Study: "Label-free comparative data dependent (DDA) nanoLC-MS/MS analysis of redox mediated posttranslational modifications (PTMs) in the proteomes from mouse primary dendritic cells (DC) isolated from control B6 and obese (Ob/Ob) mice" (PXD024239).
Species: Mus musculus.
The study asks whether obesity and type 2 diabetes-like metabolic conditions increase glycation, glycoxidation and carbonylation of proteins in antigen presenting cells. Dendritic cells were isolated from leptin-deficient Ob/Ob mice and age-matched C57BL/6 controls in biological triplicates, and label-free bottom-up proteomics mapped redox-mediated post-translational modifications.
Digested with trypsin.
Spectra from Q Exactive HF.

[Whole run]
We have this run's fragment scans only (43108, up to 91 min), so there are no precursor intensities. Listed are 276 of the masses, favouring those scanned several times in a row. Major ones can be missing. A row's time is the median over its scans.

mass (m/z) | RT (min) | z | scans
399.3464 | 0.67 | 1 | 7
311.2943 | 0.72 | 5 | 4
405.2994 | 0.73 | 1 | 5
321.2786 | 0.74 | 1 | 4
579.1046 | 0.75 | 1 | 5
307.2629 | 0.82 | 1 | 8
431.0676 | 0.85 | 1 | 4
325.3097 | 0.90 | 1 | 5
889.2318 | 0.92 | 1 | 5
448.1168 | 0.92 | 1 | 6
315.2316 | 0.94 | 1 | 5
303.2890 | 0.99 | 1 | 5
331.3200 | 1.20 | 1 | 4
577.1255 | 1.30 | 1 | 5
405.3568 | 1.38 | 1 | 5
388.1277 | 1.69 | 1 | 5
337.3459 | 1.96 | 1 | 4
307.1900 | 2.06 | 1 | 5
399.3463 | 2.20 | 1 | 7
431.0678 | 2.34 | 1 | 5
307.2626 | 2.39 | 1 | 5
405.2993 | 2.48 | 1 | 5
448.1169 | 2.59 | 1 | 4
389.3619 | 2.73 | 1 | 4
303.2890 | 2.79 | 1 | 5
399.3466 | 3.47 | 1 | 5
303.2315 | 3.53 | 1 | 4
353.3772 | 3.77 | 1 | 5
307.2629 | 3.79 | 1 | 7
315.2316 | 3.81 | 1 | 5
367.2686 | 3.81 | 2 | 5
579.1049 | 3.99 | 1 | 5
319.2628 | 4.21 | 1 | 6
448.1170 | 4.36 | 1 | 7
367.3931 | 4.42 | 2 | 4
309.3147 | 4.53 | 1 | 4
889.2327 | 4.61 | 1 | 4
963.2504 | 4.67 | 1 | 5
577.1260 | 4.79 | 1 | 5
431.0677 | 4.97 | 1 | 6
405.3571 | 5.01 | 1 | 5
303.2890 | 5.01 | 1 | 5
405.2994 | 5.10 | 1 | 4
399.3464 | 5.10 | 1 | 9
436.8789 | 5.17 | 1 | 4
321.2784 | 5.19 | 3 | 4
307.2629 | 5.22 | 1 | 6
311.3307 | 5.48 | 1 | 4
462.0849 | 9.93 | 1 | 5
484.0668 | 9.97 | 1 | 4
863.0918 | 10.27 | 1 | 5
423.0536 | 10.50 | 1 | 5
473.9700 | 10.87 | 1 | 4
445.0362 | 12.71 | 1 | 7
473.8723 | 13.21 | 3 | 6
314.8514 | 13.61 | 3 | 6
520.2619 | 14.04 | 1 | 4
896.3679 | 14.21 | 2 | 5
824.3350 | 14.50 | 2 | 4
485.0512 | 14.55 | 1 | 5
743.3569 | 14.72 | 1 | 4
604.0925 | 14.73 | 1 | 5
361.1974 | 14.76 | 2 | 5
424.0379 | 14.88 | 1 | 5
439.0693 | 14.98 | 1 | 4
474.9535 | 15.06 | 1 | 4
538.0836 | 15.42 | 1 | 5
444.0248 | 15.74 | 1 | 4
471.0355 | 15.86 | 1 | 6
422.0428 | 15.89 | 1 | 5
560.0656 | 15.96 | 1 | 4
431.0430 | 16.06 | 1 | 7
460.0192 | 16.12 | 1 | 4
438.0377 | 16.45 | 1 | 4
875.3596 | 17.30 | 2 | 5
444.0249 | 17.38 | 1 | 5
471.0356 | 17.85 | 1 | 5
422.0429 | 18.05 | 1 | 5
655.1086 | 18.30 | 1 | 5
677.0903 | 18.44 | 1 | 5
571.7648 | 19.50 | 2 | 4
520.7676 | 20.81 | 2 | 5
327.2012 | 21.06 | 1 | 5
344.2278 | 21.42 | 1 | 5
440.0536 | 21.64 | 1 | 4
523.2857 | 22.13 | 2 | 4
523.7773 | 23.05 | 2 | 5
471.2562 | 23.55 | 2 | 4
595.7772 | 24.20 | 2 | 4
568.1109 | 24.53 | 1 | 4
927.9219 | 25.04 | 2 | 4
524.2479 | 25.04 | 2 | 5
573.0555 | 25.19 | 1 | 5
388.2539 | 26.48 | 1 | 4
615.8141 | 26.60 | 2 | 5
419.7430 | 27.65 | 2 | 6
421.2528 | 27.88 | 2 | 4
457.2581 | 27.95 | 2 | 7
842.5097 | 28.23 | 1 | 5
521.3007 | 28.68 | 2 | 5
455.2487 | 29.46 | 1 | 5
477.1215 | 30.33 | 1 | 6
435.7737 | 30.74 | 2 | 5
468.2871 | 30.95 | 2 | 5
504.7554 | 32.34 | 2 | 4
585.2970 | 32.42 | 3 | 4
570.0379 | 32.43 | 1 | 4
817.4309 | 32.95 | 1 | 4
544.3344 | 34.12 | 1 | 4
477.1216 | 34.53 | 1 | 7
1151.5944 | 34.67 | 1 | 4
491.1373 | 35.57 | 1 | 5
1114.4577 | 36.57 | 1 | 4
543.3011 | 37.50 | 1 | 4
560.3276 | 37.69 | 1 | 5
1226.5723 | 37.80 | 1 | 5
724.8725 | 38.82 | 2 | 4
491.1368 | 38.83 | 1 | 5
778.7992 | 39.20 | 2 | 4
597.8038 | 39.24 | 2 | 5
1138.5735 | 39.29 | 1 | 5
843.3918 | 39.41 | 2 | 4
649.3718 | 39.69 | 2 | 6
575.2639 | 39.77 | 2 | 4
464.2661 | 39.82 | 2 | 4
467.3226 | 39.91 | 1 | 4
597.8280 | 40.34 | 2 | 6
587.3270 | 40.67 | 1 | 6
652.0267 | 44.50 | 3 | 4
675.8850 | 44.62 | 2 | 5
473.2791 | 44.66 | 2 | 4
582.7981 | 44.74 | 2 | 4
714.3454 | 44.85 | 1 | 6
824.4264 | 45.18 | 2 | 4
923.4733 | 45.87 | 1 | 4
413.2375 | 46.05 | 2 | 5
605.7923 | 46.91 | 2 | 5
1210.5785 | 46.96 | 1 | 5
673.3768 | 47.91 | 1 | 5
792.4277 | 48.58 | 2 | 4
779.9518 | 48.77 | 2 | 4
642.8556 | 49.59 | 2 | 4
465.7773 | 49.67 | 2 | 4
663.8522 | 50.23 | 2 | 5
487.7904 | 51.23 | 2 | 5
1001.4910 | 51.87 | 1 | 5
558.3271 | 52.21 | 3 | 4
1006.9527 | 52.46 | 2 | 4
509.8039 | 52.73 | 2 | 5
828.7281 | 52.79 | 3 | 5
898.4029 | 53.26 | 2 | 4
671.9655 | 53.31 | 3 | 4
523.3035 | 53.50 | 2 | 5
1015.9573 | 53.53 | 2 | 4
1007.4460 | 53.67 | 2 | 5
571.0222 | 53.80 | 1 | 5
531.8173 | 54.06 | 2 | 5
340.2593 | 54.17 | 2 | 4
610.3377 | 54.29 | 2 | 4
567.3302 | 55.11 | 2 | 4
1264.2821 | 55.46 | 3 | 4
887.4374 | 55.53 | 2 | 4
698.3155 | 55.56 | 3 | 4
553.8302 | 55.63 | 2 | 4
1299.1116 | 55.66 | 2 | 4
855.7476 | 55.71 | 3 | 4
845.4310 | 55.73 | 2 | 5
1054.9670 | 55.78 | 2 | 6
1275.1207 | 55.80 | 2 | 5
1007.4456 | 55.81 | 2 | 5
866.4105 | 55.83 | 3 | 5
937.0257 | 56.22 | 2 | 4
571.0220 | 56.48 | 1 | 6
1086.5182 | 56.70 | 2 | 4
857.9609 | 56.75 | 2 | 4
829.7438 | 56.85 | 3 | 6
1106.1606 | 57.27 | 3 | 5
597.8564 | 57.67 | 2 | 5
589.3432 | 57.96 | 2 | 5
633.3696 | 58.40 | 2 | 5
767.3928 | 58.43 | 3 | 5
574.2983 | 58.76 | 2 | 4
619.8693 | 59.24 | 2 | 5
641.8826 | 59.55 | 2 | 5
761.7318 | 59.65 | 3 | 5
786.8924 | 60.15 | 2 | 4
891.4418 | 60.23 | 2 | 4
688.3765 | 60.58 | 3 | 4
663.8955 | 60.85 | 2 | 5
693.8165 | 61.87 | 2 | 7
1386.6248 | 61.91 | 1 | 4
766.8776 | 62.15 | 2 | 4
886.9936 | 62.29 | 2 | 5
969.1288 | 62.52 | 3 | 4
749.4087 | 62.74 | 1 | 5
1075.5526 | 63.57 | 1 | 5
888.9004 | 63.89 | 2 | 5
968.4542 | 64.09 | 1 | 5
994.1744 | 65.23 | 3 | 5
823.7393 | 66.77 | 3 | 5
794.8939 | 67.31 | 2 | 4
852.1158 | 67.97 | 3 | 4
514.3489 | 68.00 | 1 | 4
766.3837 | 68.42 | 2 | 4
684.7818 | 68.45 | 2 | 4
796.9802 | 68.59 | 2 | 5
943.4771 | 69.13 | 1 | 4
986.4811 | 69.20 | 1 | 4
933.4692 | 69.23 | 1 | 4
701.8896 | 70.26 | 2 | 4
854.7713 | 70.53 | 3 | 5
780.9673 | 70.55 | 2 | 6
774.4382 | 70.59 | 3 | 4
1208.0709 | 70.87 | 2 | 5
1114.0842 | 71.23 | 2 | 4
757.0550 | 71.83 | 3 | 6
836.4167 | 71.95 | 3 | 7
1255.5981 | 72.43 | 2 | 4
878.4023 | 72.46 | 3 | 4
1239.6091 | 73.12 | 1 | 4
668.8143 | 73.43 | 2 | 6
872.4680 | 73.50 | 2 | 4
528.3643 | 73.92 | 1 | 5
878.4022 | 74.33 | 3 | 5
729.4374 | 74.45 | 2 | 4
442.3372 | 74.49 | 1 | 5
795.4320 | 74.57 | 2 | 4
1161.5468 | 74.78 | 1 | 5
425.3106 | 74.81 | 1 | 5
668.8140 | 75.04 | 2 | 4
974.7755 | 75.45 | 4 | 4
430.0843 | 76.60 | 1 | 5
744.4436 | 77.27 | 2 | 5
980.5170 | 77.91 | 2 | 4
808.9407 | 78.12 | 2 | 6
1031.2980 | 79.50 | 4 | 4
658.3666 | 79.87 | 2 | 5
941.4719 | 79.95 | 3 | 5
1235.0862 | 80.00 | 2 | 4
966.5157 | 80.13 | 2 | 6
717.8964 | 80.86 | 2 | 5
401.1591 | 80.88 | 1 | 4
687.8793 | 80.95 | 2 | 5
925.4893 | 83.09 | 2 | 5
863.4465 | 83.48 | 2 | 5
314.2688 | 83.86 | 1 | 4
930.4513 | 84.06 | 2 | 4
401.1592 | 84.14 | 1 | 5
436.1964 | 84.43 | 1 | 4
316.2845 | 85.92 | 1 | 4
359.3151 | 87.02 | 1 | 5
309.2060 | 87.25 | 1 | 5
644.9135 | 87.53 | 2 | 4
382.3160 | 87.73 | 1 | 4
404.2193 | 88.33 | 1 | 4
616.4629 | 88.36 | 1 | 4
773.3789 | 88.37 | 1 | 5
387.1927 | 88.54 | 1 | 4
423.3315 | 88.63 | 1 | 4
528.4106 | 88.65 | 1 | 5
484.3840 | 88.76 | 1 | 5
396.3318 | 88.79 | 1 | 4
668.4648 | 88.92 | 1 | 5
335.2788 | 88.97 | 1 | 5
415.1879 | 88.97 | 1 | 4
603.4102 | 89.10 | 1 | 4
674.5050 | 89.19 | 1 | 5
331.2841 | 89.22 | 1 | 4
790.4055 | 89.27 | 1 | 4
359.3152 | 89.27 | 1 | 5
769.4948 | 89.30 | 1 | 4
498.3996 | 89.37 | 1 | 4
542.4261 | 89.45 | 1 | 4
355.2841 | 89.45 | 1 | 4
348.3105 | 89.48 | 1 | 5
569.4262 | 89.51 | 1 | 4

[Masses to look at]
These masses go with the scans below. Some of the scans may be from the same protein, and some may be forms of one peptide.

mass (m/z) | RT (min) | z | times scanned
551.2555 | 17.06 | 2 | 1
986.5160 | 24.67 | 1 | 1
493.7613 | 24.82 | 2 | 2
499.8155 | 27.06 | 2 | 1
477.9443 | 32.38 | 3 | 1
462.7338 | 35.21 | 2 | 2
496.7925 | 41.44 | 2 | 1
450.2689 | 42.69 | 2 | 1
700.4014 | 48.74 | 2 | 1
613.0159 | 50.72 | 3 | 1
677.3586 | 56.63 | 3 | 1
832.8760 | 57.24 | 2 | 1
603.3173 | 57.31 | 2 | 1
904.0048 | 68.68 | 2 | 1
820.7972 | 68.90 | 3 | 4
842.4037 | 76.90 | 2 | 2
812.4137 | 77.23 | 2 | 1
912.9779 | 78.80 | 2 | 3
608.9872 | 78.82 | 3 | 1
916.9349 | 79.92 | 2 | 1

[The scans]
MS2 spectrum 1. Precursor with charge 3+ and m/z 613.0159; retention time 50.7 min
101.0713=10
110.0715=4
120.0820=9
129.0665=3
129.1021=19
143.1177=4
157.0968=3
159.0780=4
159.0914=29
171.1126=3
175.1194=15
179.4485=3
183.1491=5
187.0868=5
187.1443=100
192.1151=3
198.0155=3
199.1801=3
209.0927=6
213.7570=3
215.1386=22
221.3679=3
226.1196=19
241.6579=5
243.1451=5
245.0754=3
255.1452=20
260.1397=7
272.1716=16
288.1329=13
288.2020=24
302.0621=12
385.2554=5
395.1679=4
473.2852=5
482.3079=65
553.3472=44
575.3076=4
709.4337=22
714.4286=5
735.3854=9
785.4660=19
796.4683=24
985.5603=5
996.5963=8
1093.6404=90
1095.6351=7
Rank 1: TLTWNKPSLSGVAPLPR, 99%
Protein: Host cell factor 1 (Hcfc1, Q61191)
Fragment assignments: 187.14: a2, 1093.64: y11, 482.31: y4, 553.35: y5, 159.09: immonium W, 796.47: y8, 215.14: b2, 709.43: y7, 255.15: y2-NH3, 129.10: int GV-CO, 272.17: y2, 175.12: y1, 288.13: int TW, 996.60: y10, 260.14: int TW-CO, 243.15: int NK, 385.26: y3, 241.66: y4²⁺, 143.12: int VA-CO, 171.11: int VA, 157.10: int GV

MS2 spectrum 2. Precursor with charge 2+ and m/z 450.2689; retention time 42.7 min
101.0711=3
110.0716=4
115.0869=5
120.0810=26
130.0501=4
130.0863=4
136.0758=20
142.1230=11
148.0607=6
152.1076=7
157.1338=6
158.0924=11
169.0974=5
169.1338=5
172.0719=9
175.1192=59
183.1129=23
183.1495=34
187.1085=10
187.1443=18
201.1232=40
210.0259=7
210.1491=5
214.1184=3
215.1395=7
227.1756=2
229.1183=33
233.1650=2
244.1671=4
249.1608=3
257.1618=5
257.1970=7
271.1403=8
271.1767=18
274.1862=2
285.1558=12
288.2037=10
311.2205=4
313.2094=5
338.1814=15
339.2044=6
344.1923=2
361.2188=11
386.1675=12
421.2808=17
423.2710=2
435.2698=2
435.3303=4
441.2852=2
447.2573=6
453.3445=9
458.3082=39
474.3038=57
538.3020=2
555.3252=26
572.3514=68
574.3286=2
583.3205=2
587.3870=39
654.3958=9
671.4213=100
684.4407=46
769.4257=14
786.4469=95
Rank 1: IDVNGILR, 50% or IDVNGIIR, 50%
Protein: Endoplasmic reticulum chaperone BiP (Hspa5, P20029)
Fragment assignments (first sequence): 671.42: y6, 786.45: y7, 572.35: y5, 175.12: y1, 201.12: a2, 458.31: y4, 229.12: b2, 555.33: y5-NH3, 271.18: y2-NH3, 769.43: y7-NH3, 386.17: int DVNG, 285.16: int NGI, 158.09: y1-NH3, 288.20: y2, 654.40: y6-NH3, 172.07: int NG, 271.14: int VNG, 214.12: int VN, 441.29: y4-NH3, 227.18: int IL

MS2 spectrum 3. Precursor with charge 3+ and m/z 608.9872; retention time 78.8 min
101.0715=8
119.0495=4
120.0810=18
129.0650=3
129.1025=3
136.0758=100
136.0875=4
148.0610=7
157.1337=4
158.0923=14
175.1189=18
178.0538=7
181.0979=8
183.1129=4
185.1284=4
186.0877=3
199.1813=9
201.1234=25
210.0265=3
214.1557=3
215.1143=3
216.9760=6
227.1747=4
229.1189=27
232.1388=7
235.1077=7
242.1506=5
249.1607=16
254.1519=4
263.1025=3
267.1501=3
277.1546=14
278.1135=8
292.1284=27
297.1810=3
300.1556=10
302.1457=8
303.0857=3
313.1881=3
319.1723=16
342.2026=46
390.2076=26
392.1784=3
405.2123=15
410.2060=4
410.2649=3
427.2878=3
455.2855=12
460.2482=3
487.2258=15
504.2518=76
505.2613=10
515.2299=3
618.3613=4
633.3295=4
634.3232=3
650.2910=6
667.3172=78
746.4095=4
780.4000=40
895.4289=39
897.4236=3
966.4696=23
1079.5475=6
Rank 1: IDILYQLADLYNASGR, 99%
Protein: Electrogenic aspartate/glutamate antiporter SLC25A12, mitochondrial (Slc25a12, Q8BH59)
Fragment assignments: 136.08: immonium Y, 667.32: y6, 504.25: y5, 342.20: b3, 780.40: y7, 895.43: y8, 292.13: int YQ, 229.12: b2, 390.21: y4, 201.12: a2, 966.47: y9, 175.12: y1, 249.16: int LY-CO, 319.17: y3, 487.23: y5-NH3, 405.21: int LYQ, 158.09: y1-NH3, 277.15: int LY, 455.29: b4, 300.16: int LAD, 199.18: int IL-CO, 278.11: int YN, 101.07: immonium Q, 302.15: y3-NH3, 232.14: y2, 1079.55: y10, 650.29: y6-NH3, 242.15: int QL, 746.41: b6, 157.13: int LA-CO, 185.13: int LA, 227.17: int IL, 392.18: int DLY, 186.09: int NA, 215.11: y2-NH3, 214.16: int QL-CO, 313.19: int QLA

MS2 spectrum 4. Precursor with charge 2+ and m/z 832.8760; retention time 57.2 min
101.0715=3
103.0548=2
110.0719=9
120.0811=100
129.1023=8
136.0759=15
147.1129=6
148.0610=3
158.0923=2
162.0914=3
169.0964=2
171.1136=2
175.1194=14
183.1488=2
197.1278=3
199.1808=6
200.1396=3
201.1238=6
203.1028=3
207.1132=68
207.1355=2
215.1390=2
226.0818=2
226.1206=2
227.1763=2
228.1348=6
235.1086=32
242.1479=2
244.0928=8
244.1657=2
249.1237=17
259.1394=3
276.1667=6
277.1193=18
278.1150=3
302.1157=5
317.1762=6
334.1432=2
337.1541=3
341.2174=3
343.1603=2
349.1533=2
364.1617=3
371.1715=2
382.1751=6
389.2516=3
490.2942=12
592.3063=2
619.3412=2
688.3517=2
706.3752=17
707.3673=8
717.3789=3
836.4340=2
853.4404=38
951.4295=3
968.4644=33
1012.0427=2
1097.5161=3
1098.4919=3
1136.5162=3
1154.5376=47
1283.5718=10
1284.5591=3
Rank 1: SFFEGEDFSETLTR, 99%
Protein: Endoplasmic reticulum chaperone BiP (Hspa5, P20029)
Fragment assignments: 120.08: immonium F, 207.11: a2, 1154.54: y10, 853.44: y7, 968.46: y8, 235.11: b2, 277.12: int FE, 249.12: int FE-CO, 706.38: y6, 175.12: y1, 490.29: y4, 1283.57: y11, 276.17: y2, 382.18: b3, 364.16: b3-H2O, 1097.52: y9, 389.25: y3, 259.14: y2-NH3, 197.13: int TL-H2O, 951.43: y8-NH3, 1136.52: y10-H2O, 619.34: y5, 688.35: y6-H2O, 215.14: int TL, 158.09: y1-NH3

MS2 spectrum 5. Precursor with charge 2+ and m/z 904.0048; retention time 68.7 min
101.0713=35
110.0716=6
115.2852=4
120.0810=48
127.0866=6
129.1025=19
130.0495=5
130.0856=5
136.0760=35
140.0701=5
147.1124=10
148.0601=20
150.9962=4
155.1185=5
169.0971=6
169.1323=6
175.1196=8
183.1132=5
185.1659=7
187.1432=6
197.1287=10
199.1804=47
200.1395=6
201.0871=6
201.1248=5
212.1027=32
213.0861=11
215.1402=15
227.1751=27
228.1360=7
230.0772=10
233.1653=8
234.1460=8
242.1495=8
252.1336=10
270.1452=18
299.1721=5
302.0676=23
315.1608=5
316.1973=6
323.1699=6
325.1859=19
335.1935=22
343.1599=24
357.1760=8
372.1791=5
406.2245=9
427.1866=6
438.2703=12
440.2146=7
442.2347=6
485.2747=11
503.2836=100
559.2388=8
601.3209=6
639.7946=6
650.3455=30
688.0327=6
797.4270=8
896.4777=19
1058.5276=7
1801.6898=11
Rank 1: LIQTIDNIVFFPATSK, 99%
Protein: Brefeldin A-inhibited guanine nucleotide-exchange protein 1 (Arfgef1, G3X9K3)
Fragment assignments: 503.28: y5, 120.08: immonium F, 199.18: a2, 101.07: immonium Q, 650.35: y6, 227.18: b2, 343.16: int IDN, 335.19: y3, 129.10: y1-H2O, 896.48: y8, 270.15: int PAT, 215.14: int TI, 438.27: b4-H2O, 485.27: y5-H2O, 230.08: int DN, 147.11: y1, 252.13: int PAT-H2O, 197.13: int TI-H2O, 406.22: y4, 242.15: int IQ, 357.18: int PATS, 234.15: y2, 797.43: y7, 228.14: int NI, 187.14: int TI-CO, 200.14: int NI-CO, 169.10: int PA, 130.09: y1-NH3

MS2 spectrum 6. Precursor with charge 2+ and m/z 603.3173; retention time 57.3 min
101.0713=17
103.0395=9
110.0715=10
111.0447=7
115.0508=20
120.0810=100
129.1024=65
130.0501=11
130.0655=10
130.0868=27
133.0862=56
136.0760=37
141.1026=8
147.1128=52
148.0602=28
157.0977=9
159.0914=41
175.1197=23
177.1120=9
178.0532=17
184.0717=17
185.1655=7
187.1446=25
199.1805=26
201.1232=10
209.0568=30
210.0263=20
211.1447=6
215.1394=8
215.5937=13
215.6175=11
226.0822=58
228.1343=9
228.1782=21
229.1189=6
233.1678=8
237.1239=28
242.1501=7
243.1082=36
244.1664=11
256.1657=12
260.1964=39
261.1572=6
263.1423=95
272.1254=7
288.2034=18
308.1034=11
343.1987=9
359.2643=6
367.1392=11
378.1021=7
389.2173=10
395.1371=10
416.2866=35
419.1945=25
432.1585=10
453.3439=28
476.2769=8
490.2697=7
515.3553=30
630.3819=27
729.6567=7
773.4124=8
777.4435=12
Rank 1: NQWFDVGVIK, 99%
Protein: Host cell factor 1 (Hcfc1, Q61191)
Fragment assignments: 120.08: immonium F, 129.10: y1-H2O, 226.08: b2-NH3, 147.11: y1, 159.09: immonium W, 260.20: y2, 243.11: b2, 416.29: y4, 515.36: y5, 630.38: y6, 130.09: y1-NH3, 419.19: int FDVG, 101.07: immonium Q, 256.17: int VGV, 777.44: y7, 272.13: int DVG, 359.26: y3

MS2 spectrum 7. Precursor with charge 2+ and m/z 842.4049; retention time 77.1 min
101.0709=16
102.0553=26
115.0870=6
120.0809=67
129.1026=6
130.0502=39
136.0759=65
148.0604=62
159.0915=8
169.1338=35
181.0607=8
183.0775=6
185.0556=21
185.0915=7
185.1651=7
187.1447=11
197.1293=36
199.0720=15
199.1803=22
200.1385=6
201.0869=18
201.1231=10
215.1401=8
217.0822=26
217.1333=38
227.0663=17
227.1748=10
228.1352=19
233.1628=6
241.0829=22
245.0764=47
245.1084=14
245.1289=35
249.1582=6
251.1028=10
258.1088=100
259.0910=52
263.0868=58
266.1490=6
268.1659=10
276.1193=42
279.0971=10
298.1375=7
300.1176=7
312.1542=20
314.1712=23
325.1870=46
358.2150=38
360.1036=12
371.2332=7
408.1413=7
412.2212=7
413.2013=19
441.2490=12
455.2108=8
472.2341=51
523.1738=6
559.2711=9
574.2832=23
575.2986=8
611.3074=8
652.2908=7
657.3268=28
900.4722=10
Rank 1: not identified

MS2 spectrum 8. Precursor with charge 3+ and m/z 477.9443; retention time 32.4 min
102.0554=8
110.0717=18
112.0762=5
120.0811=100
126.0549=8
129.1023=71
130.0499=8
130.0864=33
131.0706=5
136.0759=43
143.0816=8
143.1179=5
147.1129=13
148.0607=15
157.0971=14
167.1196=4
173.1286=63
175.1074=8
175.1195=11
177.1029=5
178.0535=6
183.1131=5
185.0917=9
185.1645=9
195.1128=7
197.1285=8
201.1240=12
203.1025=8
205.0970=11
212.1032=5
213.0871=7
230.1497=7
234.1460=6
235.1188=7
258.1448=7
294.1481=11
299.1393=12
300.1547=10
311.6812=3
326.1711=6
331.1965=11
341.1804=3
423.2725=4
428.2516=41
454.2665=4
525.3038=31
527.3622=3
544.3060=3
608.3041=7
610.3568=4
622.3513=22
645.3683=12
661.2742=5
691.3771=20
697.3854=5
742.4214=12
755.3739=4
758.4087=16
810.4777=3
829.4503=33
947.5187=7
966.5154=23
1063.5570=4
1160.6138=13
Rank 1: SLGVKPDLPPPPSK, 99%
Protein: Host cell factor 1 (Hcfc1, Q61191)
Fragment assignments: 129.10: y1-H2O, 173.13: a2, 428.25: y4, 130.09: y1-NH3, 525.30: y5, 622.35: y6, 157.10: y3-H2O²⁺, 147.11: y1, 201.12: b2, 331.20: y3, 230.15: a3, 258.14: b3, 947.52: y9, 326.17: int PDL, 234.15: y2, 697.39: b7, 183.11: b2-H2O, 454.27: b9²⁺, 311.68: y6²⁺, 810.48: b8, 341.18: int KPD

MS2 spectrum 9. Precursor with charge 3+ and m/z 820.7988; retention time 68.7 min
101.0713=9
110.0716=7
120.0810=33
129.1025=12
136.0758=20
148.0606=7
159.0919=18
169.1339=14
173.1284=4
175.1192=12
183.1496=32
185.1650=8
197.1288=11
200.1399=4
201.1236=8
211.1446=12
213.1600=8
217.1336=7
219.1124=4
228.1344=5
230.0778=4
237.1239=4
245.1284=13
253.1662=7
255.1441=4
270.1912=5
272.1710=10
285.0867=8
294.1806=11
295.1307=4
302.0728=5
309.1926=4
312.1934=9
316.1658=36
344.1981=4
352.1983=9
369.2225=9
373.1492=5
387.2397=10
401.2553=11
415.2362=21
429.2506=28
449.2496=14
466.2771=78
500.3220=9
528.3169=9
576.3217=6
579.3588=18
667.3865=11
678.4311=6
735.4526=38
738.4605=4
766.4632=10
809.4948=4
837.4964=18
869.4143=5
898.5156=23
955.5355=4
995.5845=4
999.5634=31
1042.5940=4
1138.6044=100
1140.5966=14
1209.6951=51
Rank 1: LRPGSGVVAWDIPITYGVLPPPR, 99%
Protein: Host cell factor 1 (Hcfc1, Q61191)
Fragment assignments: 1138.60: b11, 466.28: y4, 1209.70: y11, 735.45: y7, 183.15: int IP-CO, 999.56: y9, 898.52: y8, 136.08: immonium Y, 159.09: immonium W, 579.36: y5, 837.50: b9, 449.25: y4-NH3, 175.12: y1, 211.14: int IP, 294.18: int PIT-H2O, 667.39: b7, 272.17: y2, 766.46: b8, 369.22: y3, 312.19: int PIT, 352.20: y3-NH3, 213.16: int VL, 185.17: int VL-CO, 253.17: b2-NH3, 678.43: y6, 373.15: int AWD, 270.19: b2, 255.14: y2-NH3, 738.46: a8, 809.49: a9

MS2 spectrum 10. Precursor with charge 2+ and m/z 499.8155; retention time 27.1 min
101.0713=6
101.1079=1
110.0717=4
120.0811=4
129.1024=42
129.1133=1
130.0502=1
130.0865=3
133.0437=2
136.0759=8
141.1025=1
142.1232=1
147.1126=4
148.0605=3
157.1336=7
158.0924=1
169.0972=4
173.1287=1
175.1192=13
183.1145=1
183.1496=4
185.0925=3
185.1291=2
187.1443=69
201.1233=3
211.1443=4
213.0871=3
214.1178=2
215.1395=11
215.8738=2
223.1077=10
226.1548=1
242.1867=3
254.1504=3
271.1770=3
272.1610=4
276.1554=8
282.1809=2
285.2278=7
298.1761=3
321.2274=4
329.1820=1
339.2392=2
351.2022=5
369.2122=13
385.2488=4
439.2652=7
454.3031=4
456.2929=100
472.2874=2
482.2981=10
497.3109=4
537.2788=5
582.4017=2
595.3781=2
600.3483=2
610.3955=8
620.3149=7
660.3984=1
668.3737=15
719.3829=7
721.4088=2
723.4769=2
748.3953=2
Rank 1: not identified

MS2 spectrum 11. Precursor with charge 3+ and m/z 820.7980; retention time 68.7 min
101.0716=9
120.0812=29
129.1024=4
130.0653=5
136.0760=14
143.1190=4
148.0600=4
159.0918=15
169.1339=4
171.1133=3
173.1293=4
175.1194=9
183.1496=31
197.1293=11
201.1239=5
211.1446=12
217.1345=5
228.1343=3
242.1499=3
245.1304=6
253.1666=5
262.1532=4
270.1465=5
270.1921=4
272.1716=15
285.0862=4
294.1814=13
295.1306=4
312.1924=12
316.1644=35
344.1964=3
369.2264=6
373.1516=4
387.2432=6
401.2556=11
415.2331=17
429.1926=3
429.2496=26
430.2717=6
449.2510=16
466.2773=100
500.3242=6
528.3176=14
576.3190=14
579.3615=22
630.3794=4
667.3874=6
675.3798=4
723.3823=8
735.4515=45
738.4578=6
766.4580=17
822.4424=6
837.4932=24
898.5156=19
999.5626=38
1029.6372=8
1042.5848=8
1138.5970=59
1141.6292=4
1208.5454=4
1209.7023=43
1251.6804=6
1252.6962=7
Same precursor as scan 9 and at about the same time. Shared peaks include scan 9's y2, y3, y4, y5, y7, y8, y9 and y11.
Rank 1: LRPGSGVVAWDIPITYGVLPPPR, 99%
Protein: Host cell factor 1 (Hcfc1, Q61191)
Fragment assignments: 466.28: y4, 1138.60: b11, 735.45: y7, 1209.70: y11, 999.56: y9, 183.15: int IP-CO, 837.49: b9, 579.36: y5, 898.52: y8, 766.46: b8, 449.25: y4-NH3, 159.09: immonium W, 272.17: y2, 136.08: immonium Y, 294.18: int PIT-H2O, 312.19: int PIT, 211.14: int IP, 175.12: y1, 667.39: b7, 1251.68: b12, 369.23: y3, 738.46: a8, 253.17: b2-NH3, 373.15: int AWD, 270.19: b2, 143.12: int VA-CO, 171.11: int VA

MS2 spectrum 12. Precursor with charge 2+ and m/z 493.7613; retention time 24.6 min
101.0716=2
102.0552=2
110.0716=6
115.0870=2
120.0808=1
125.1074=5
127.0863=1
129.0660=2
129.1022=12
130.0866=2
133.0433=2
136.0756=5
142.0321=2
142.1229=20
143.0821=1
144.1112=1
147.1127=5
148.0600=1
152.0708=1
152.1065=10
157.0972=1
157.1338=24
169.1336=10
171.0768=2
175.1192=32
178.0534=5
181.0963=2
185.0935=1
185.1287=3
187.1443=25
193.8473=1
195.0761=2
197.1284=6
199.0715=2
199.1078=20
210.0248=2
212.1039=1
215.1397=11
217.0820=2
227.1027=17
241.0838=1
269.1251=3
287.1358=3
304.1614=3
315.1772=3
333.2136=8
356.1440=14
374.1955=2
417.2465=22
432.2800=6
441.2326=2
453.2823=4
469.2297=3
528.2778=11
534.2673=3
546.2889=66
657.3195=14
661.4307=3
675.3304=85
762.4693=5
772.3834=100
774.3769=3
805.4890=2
Rank 1: LTPEEIER, 99%
Protein: Endoplasmic reticulum chaperone BiP (Hspa5, P20029)
Fragment assignments: 772.38: y6, 675.33: y5, 546.29: y4, 175.12: y1, 187.14: a2, 417.25: y3, 199.11: int TP, 227.10: int PE, 657.32: y5-H2O, 356.14: int PEE, 215.14: b2, 528.28: y4-H2O, 197.13: b2-H2O, 469.23: int PEEI, 287.14: y2-NH3, 304.16: y2, 441.23: b4, 181.10: int TP-H2O, 102.06: immonium E

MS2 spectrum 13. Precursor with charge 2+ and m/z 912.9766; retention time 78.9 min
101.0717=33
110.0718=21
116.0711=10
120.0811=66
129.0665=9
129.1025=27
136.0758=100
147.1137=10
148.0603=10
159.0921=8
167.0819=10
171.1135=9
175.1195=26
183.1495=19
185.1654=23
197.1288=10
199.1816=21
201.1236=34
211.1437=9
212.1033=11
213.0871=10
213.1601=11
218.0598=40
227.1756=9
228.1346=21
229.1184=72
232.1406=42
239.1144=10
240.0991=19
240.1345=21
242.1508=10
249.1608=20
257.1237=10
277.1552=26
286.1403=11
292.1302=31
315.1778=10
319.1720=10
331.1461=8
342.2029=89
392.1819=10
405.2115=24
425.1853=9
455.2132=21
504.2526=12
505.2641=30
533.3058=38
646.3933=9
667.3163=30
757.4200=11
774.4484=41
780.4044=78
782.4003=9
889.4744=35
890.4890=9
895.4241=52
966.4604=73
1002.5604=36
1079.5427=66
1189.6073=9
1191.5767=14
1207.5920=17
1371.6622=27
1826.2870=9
Same neutral mass as scan 3, at another charge and at about the same time. The peaks in common include scan 3's y2, y3, y5, y6, y7, y8, y9 and y10.
Rank 1: IDILYQLADLYNASGR, 98%
Protein: Electrogenic aspartate/glutamate antiporter SLC25A12, mitochondrial (Slc25a12, Q8BH59)
Fragment assignments: 136.08: immonium Y, 342.20: b3, 780.40: y7, 966.46: y9, 229.12: b2, 1079.54: y10, 895.42: y8, 232.14: y2, 201.12: a2, 101.07: immonium Q, 292.13: int YQ, 667.32: y6, 505.26: int DILY, 277.16: int LY, 175.12: y1, 405.21: int LYQ, 199.18: int IL-CO, 249.16: int LY-CO, 1207.59: y11, 504.25: y5, 242.15: int QL, 392.18: int DLY, 319.17: y3, 227.18: int IL, 1189.61: y11-H2O

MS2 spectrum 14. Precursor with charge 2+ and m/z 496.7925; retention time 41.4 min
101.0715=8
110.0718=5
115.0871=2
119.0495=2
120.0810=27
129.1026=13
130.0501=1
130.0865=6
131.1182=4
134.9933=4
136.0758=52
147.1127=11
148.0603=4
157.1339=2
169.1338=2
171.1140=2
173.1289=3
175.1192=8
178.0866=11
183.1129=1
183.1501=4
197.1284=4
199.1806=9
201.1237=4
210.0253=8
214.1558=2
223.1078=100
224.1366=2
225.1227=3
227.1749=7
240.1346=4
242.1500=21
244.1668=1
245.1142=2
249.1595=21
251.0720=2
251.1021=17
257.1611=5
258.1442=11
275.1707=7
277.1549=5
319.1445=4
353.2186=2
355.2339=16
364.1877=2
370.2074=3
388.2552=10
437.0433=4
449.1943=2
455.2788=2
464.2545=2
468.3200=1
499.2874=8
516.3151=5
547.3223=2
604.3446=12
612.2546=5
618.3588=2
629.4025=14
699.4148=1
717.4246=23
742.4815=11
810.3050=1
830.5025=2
Rank 1: SYLLQLQK, 99%
Protein: Host cell factor 1 (Hcfc1, Q61191)
Fragment assignments: 223.11: a2, 136.08: immonium Y, 249.16: int YL-CO, 242.15: int LQ, 251.10: b2, 355.23: int LLQ, 629.40: y5, 129.10: y1-H2O, 258.14: y2-NH3, 147.11: y1, 742.48: y6, 388.26: y3, 199.18: int LL-CO, 101.07: immonium Q, 499.29: y4-NH3, 227.17: int LL, 275.17: y2, 130.09: y1-NH3, 257.16: y2-H2O, 277.15: int YL, 516.32: y4, 370.21: int QLQ, 364.19: b3, 214.16: int LQ-CO, 468.32: int LLQL

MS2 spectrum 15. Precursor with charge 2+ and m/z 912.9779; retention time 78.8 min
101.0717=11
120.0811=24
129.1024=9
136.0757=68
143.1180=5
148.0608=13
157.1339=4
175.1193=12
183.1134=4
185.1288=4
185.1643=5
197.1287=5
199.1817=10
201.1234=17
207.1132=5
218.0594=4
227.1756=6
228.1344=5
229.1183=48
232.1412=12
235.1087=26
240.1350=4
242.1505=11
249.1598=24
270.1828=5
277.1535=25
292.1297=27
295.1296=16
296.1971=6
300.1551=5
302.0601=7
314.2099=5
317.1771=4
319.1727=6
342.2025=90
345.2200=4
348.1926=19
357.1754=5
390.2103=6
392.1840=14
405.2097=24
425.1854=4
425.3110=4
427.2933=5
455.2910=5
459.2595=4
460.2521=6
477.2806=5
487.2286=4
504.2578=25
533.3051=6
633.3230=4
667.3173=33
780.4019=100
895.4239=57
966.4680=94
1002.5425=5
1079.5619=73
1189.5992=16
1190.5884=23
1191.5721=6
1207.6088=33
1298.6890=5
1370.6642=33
The same neutral mass as scan 3, in a different charge state and at about the same time. Recurring here: that scan's y2, y3, y4, y5, y6, y7, y8 and y9.
Rank 1: IDILYQLADLYNASGR, 99%
Protein: Electrogenic aspartate/glutamate antiporter SLC25A12, mitochondrial (Slc25a12, Q8BH59)
Fragment assignments: 780.40: y7, 966.47: y9, 342.20: b3, 136.08: immonium Y, 895.42: y8, 229.12: b2, 667.32: y6, 1370.66: y12, 1207.61: y11, 292.13: int YQ, 277.15: int LY, 504.26: y5, 249.16: int LY-CO, 1190.59: y11-NH3, 201.12: a2, 1189.60: y11-H2O, 392.18: int DLY, 232.14: y2, 175.12: y1, 242.15: int QL, 101.07: immonium Q, 199.18: int IL-CO, 390.21: y4, 319.17: y3, 227.18: int IL, 314.21: a3, 300.16: int LAD, 455.29: b4, 427.29: a4, 157.13: int LA-CO, 487.23: y5-NH3, 185.13: int LA

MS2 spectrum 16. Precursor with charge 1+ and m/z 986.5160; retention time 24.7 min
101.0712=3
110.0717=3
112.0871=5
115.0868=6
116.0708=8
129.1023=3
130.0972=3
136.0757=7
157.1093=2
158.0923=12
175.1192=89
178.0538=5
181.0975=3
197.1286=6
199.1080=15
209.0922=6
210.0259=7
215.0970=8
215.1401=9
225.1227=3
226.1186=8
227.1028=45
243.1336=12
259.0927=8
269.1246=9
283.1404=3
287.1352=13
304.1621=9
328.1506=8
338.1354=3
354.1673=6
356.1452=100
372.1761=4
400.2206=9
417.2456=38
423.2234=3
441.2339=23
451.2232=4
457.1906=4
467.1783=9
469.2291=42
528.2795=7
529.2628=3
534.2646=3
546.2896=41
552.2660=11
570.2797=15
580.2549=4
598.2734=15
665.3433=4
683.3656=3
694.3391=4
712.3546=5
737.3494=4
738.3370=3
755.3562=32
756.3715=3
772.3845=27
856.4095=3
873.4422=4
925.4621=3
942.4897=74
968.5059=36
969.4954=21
Same neutral mass as scan 12, in a different charge state and at about the same time. Recurring here: that scan's b2, b4, y1, y2, y3, y4 and y6.
Rank 1: LTPEEIER, 99%
Protein: Endoplasmic reticulum chaperone BiP (Hspa5, P20029)
Fragment assignments: 356.15: int PEE, 175.12: y1, 227.10: int PE, 469.23: int PEEI, 546.29: y4, 417.25: y3, 968.51: parent-H2O, 755.36: y6-NH3, 772.38: y6, 441.23: b4, 969.50: parent-NH3, 598.27: int PEEIE, 570.28: b5, 199.11: int TP, 243.13: int EI, 552.27: b5-H2O, 304.16: y2, 215.14: b2, 328.15: int TPE, 259.09: int EE, 528.28: y4-H2O, 354.17: int EEI-H2O, 209.09: int PE-H2O, 112.09: immonium R-NH3, 665.34: b6-H2O, 873.44: y7, 457.19: int TPEE, 372.18: int EEI, 423.22: b4-H2O, 338.14: int PEE-H2O, 856.41: y7-NH3, 225.12: int EI-H2O, 529.26: y4-NH3, 683.37: b6, 181.10: int TP-H2O, 157.11: y1-H2O

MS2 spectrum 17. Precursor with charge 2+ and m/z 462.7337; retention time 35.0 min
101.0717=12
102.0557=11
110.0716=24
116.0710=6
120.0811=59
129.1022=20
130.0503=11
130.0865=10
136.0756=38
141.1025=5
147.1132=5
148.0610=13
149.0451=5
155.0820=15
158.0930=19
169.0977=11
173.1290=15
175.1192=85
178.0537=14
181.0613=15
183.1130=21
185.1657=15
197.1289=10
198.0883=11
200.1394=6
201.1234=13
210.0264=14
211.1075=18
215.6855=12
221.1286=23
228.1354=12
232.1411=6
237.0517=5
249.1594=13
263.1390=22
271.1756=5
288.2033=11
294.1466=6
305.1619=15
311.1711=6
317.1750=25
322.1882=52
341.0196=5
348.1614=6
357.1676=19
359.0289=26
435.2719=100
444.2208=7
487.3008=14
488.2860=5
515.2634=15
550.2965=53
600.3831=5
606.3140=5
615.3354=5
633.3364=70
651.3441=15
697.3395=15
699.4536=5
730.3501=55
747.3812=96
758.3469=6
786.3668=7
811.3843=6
Rank 1: LNM[+15.9949]DLFR, 99%
Protein: Endoplasmic reticulum chaperone BiP (Hspa5, P20029)
Fragment assignments: 435.27: y3, 747.38: y6-CH4SO, 175.12: y1, 633.34: y5-CH4SO, 120.08: immonium F, 550.30: y4, 322.19: y2, 158.09: y1-NH3, 211.11: b2-NH3, 305.16: y2-NH3, 697.34: y5, 228.14: b2, 311.17: b3-CH4SO, 811.38: y6, 200.14: a2

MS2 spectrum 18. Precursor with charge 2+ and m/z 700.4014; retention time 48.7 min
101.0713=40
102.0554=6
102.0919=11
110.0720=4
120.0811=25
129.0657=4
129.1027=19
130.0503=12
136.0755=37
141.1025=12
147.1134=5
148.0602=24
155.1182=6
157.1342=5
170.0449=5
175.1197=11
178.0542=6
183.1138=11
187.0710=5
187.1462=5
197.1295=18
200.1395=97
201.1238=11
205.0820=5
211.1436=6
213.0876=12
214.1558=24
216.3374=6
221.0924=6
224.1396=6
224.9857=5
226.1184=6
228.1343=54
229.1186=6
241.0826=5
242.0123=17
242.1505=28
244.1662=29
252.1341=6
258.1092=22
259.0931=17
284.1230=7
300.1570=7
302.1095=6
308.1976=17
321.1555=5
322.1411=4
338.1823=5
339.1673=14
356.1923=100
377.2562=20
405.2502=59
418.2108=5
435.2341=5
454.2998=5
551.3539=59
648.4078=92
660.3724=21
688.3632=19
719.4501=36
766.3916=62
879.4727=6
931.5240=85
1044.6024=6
Rank 1: NIQIPDAPPPIPK, 99%
Protein: Engulfment and cell motility protein 1 (Elmo1, Q8BPU7)
Fragment assignments: 356.19: b3, 200.14: a2, 648.41: y6, 931.52: y9, 405.25: int PPPI, 551.35: y5, 228.13: b2, 101.07: immonium Q, 719.45: y7, 244.17: y2, 242.15: int IQ, 214.16: int IQ-CO, 129.10: y1-H2O, 308.20: int PPI, 339.17: b3-NH3, 213.09: int PD, 284.12: int PDA, 211.14: int IP, 1044.60: y10, 454.30: y4, 187.07: int DA, 338.18: b3-H2O, 147.11: y1

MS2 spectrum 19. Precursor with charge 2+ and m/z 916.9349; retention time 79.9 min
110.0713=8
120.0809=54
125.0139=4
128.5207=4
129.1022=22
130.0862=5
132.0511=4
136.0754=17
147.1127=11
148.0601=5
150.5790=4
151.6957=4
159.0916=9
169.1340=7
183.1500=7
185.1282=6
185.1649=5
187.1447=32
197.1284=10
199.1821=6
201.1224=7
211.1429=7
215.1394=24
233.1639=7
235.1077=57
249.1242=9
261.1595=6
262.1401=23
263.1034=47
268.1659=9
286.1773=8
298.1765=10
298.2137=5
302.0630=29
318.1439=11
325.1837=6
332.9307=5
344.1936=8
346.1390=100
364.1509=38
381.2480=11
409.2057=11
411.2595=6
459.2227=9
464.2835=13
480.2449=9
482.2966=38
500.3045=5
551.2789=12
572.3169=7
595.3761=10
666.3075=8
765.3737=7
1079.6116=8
Rank 1: DFTLFTLDDVDAAFDK, 99%
Protein: Cleavage and polyadenylation specificity factor subunit 2 (Cpsf2, O35218)
Fragment assignments: 346.14: b3-H2O, 235.11: a2, 120.08: immonium F, 263.10: b2, 364.15: b3, 187.14: int TL-CO, 215.14: int TL, 262.14: y2, 129.10: y1-H2O, 551.28: y5, 147.11: y1, 409.21: y3, 197.13: int TL-H2O, 249.12: int FT, 459.22: b4-H2O, 480.24: y4, 666.31: y6, 233.16: int LF-CO, 765.37: y7, 261.16: int LF, 130.09: y1-NH3

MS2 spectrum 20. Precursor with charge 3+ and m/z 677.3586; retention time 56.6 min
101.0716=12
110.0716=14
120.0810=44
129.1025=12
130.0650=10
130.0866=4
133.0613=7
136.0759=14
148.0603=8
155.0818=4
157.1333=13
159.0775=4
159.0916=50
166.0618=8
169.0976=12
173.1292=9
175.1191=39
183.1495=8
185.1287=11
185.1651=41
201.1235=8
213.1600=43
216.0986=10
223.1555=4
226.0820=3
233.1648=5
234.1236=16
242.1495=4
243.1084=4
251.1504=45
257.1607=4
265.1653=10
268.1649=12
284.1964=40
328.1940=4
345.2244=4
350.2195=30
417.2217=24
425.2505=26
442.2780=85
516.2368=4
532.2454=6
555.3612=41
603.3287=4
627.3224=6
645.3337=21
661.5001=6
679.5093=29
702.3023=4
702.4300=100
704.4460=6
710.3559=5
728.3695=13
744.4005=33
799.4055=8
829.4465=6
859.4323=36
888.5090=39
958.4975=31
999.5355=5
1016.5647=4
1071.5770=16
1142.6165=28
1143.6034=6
Rank 1: LHVYNTATNQWFIPAVR, 99%
Protein: Host cell factor 1 (Hcfc1, Q61191)
Fragment assignments: 702.43: y6, 442.28: y4, 159.09: immonium W, 251.15: b2, 120.08: immonium F, 555.36: y5, 175.12: y1, 888.51: y7, 350.22: b3, 425.25: y4-NH3, 136.08: immonium Y, 110.07: immonium H, 728.37: b6, 101.07: immonium Q, 268.16: int PAV, 169.10: int PA, 216.10: int NT, 799.41: b7, 627.32: b5, 999.54: y8-NH3, 710.36: b6-H2O, 1016.56: y8, 243.11: int NQ, 257.16: y2-NH3, 345.22: y3, 223.16: a2, 328.19: y3-NH3

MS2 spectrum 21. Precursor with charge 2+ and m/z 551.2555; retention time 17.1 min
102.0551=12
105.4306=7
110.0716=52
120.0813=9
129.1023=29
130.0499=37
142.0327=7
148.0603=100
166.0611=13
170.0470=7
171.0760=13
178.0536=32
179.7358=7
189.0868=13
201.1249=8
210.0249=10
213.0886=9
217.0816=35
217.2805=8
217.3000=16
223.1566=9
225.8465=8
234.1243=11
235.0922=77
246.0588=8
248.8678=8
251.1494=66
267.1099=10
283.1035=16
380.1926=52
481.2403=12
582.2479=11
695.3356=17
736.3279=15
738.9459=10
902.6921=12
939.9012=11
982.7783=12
Rank 1: LHETVDATSE, 99%
Protein: Cleavage and polyadenylation specificity factor subunit 2 (Cpsf2, O35218)
Fragment assignments: 148.06: y1, 235.09: y2, 251.15: b2, 110.07: immonium H, 380.19: b3, 130.05: y1-H2O, 217.08: y2-H2O, 695.34: b6, 171.08: int TS-H2O, 189.09: int TS, 481.24: b4, 102.06: immonium E, 267.11: int HE, 223.16: a2, 201.12: int TV

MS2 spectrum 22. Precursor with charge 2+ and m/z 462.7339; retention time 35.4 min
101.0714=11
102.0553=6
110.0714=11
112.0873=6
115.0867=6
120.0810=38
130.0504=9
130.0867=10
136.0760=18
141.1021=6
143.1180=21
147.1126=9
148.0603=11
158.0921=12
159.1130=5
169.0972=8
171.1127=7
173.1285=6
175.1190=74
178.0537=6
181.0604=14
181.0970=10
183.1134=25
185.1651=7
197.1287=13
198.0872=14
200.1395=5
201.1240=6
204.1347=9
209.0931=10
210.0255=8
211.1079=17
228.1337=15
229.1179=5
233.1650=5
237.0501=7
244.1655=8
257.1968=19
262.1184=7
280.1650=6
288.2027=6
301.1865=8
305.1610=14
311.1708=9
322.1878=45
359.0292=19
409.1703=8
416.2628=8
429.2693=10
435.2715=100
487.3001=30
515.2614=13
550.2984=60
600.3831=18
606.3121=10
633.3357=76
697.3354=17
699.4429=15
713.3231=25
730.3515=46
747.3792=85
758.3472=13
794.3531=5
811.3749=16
The same precursor as scan 17 and at about the same time. Recurring here: scan 17's b2, y1, y2, y3, y4, y5 and y6.
Rank 1: LNM[+15.9949]DLFR, 99%
Protein: Endoplasmic reticulum chaperone BiP (Hspa5, P20029)
Fragment assignments: 435.27: y3, 747.38: y6-CH4SO, 633.34: y5-CH4SO, 175.12: y1, 550.30: y4, 322.19: y2, 120.08: immonium F, 211.11: b2-NH3, 697.34: y5, 811.37: y6, 228.13: b2, 305.16: y2-NH3, 158.09: y1-NH3, 311.17: b3-CH4SO, 112.09: immonium R-NH3, 200.14: a2, 794.35: y6-NH3

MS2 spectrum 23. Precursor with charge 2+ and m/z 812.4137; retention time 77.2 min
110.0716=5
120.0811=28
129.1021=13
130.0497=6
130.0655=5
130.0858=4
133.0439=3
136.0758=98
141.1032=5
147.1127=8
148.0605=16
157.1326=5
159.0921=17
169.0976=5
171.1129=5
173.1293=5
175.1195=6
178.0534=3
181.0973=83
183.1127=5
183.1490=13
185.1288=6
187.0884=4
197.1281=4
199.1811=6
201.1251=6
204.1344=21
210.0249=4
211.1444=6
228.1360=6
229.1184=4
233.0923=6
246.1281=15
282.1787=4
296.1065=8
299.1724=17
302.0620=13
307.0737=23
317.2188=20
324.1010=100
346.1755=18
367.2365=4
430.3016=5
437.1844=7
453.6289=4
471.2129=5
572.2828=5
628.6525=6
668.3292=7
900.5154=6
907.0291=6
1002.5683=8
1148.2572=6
Rank 1: YC[+57.0215]IWTDGLNALLGK, 99%
Protein: Engulfment and cell motility protein 1 (Elmo1, Q8BPU7)
Fragment assignments: 324.10: b2, 136.08: immonium Y, 204.13: y2, 317.22: y3, 159.09: immonium W, 299.17: int LNA, 129.10: y1-H2O, 296.11: a2, 147.11: y1, 437.18: b3, 900.52: y9, 185.13: int AL, 228.14: int LN, 171.11: int GL, 430.30: y4, 157.13: int AL-CO, 130.09: y1-NH3, 133.04: immonium C(cam)

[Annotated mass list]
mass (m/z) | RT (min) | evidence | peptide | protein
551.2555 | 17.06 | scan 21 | LHETVDATSE | Cpsf2
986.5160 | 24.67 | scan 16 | LTPEEIER | Hspa5
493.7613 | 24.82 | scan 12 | LTPEEIER | Hspa5
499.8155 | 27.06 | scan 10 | unlabelled | -
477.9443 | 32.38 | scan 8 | SLGVKPDLPPPPSK | Hcfc1
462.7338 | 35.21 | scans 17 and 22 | LNM[+15.9949]DLFR | Hspa5
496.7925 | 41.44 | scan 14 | SYLLQLQK | Hcfc1
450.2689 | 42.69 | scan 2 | IDVNGILR (I or L uncertain) | Hspa5
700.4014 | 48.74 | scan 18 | NIQIPDAPPPIPK | Elmo1
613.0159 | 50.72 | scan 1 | TLTWNKPSLSGVAPLPR | Hcfc1
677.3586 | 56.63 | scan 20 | LHVYNTATNQWFIPAVR | Hcfc1
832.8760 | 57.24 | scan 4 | SFFEGEDFSETLTR | Hspa5
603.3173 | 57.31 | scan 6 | NQWFDVGVIK | Hcfc1
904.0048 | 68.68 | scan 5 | LIQTIDNIVFFPATSK | Arfgef1
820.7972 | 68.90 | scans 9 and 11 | LRPGSGVVAWDIPITYGVLPPPR | Hcfc1
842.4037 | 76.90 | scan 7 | unlabelled | -
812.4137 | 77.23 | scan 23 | YC[+57.0215]IWTDGLNALLGK | Elmo1
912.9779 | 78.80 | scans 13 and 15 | IDILYQLADLYNASGR | Slc25a12
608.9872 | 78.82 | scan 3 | IDILYQLADLYNASGR | Slc25a12
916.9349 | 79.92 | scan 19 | DFTLFTLDDVDAAFDK | Cpsf2

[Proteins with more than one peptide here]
- Scans 1, 6, 8, 9, 11, 14 and 20: 6 peptides of Host cell factor 1 (Hcfc1, Q61191). These scans cover residues 59-75, 178-200, 239-255, 392-399, 1800-1813 and 1820-1829 of its 2045 residues.
- Scans 2, 4, 12, 16, 17 and 22: 4 peptides of Endoplasmic reticulum chaperone BiP (Hspa5, P20029). These scans cover residues 312-325, 331-337, 504-511 and 534-541 of its 655 residues.
- Scans 18 and 23: 2 peptides of Engulfment and cell motility protein 1 (Elmo1, Q8BPU7). These scans cover residues 662-675 and 703-715 of its 727 residues.
- Scans 19 and 21: 2 peptides of Cleavage and polyadenylation specificity factor subunit 2 (Cpsf2, O35218). These scans cover residues 110-125 and 593-602 of its 782 residues.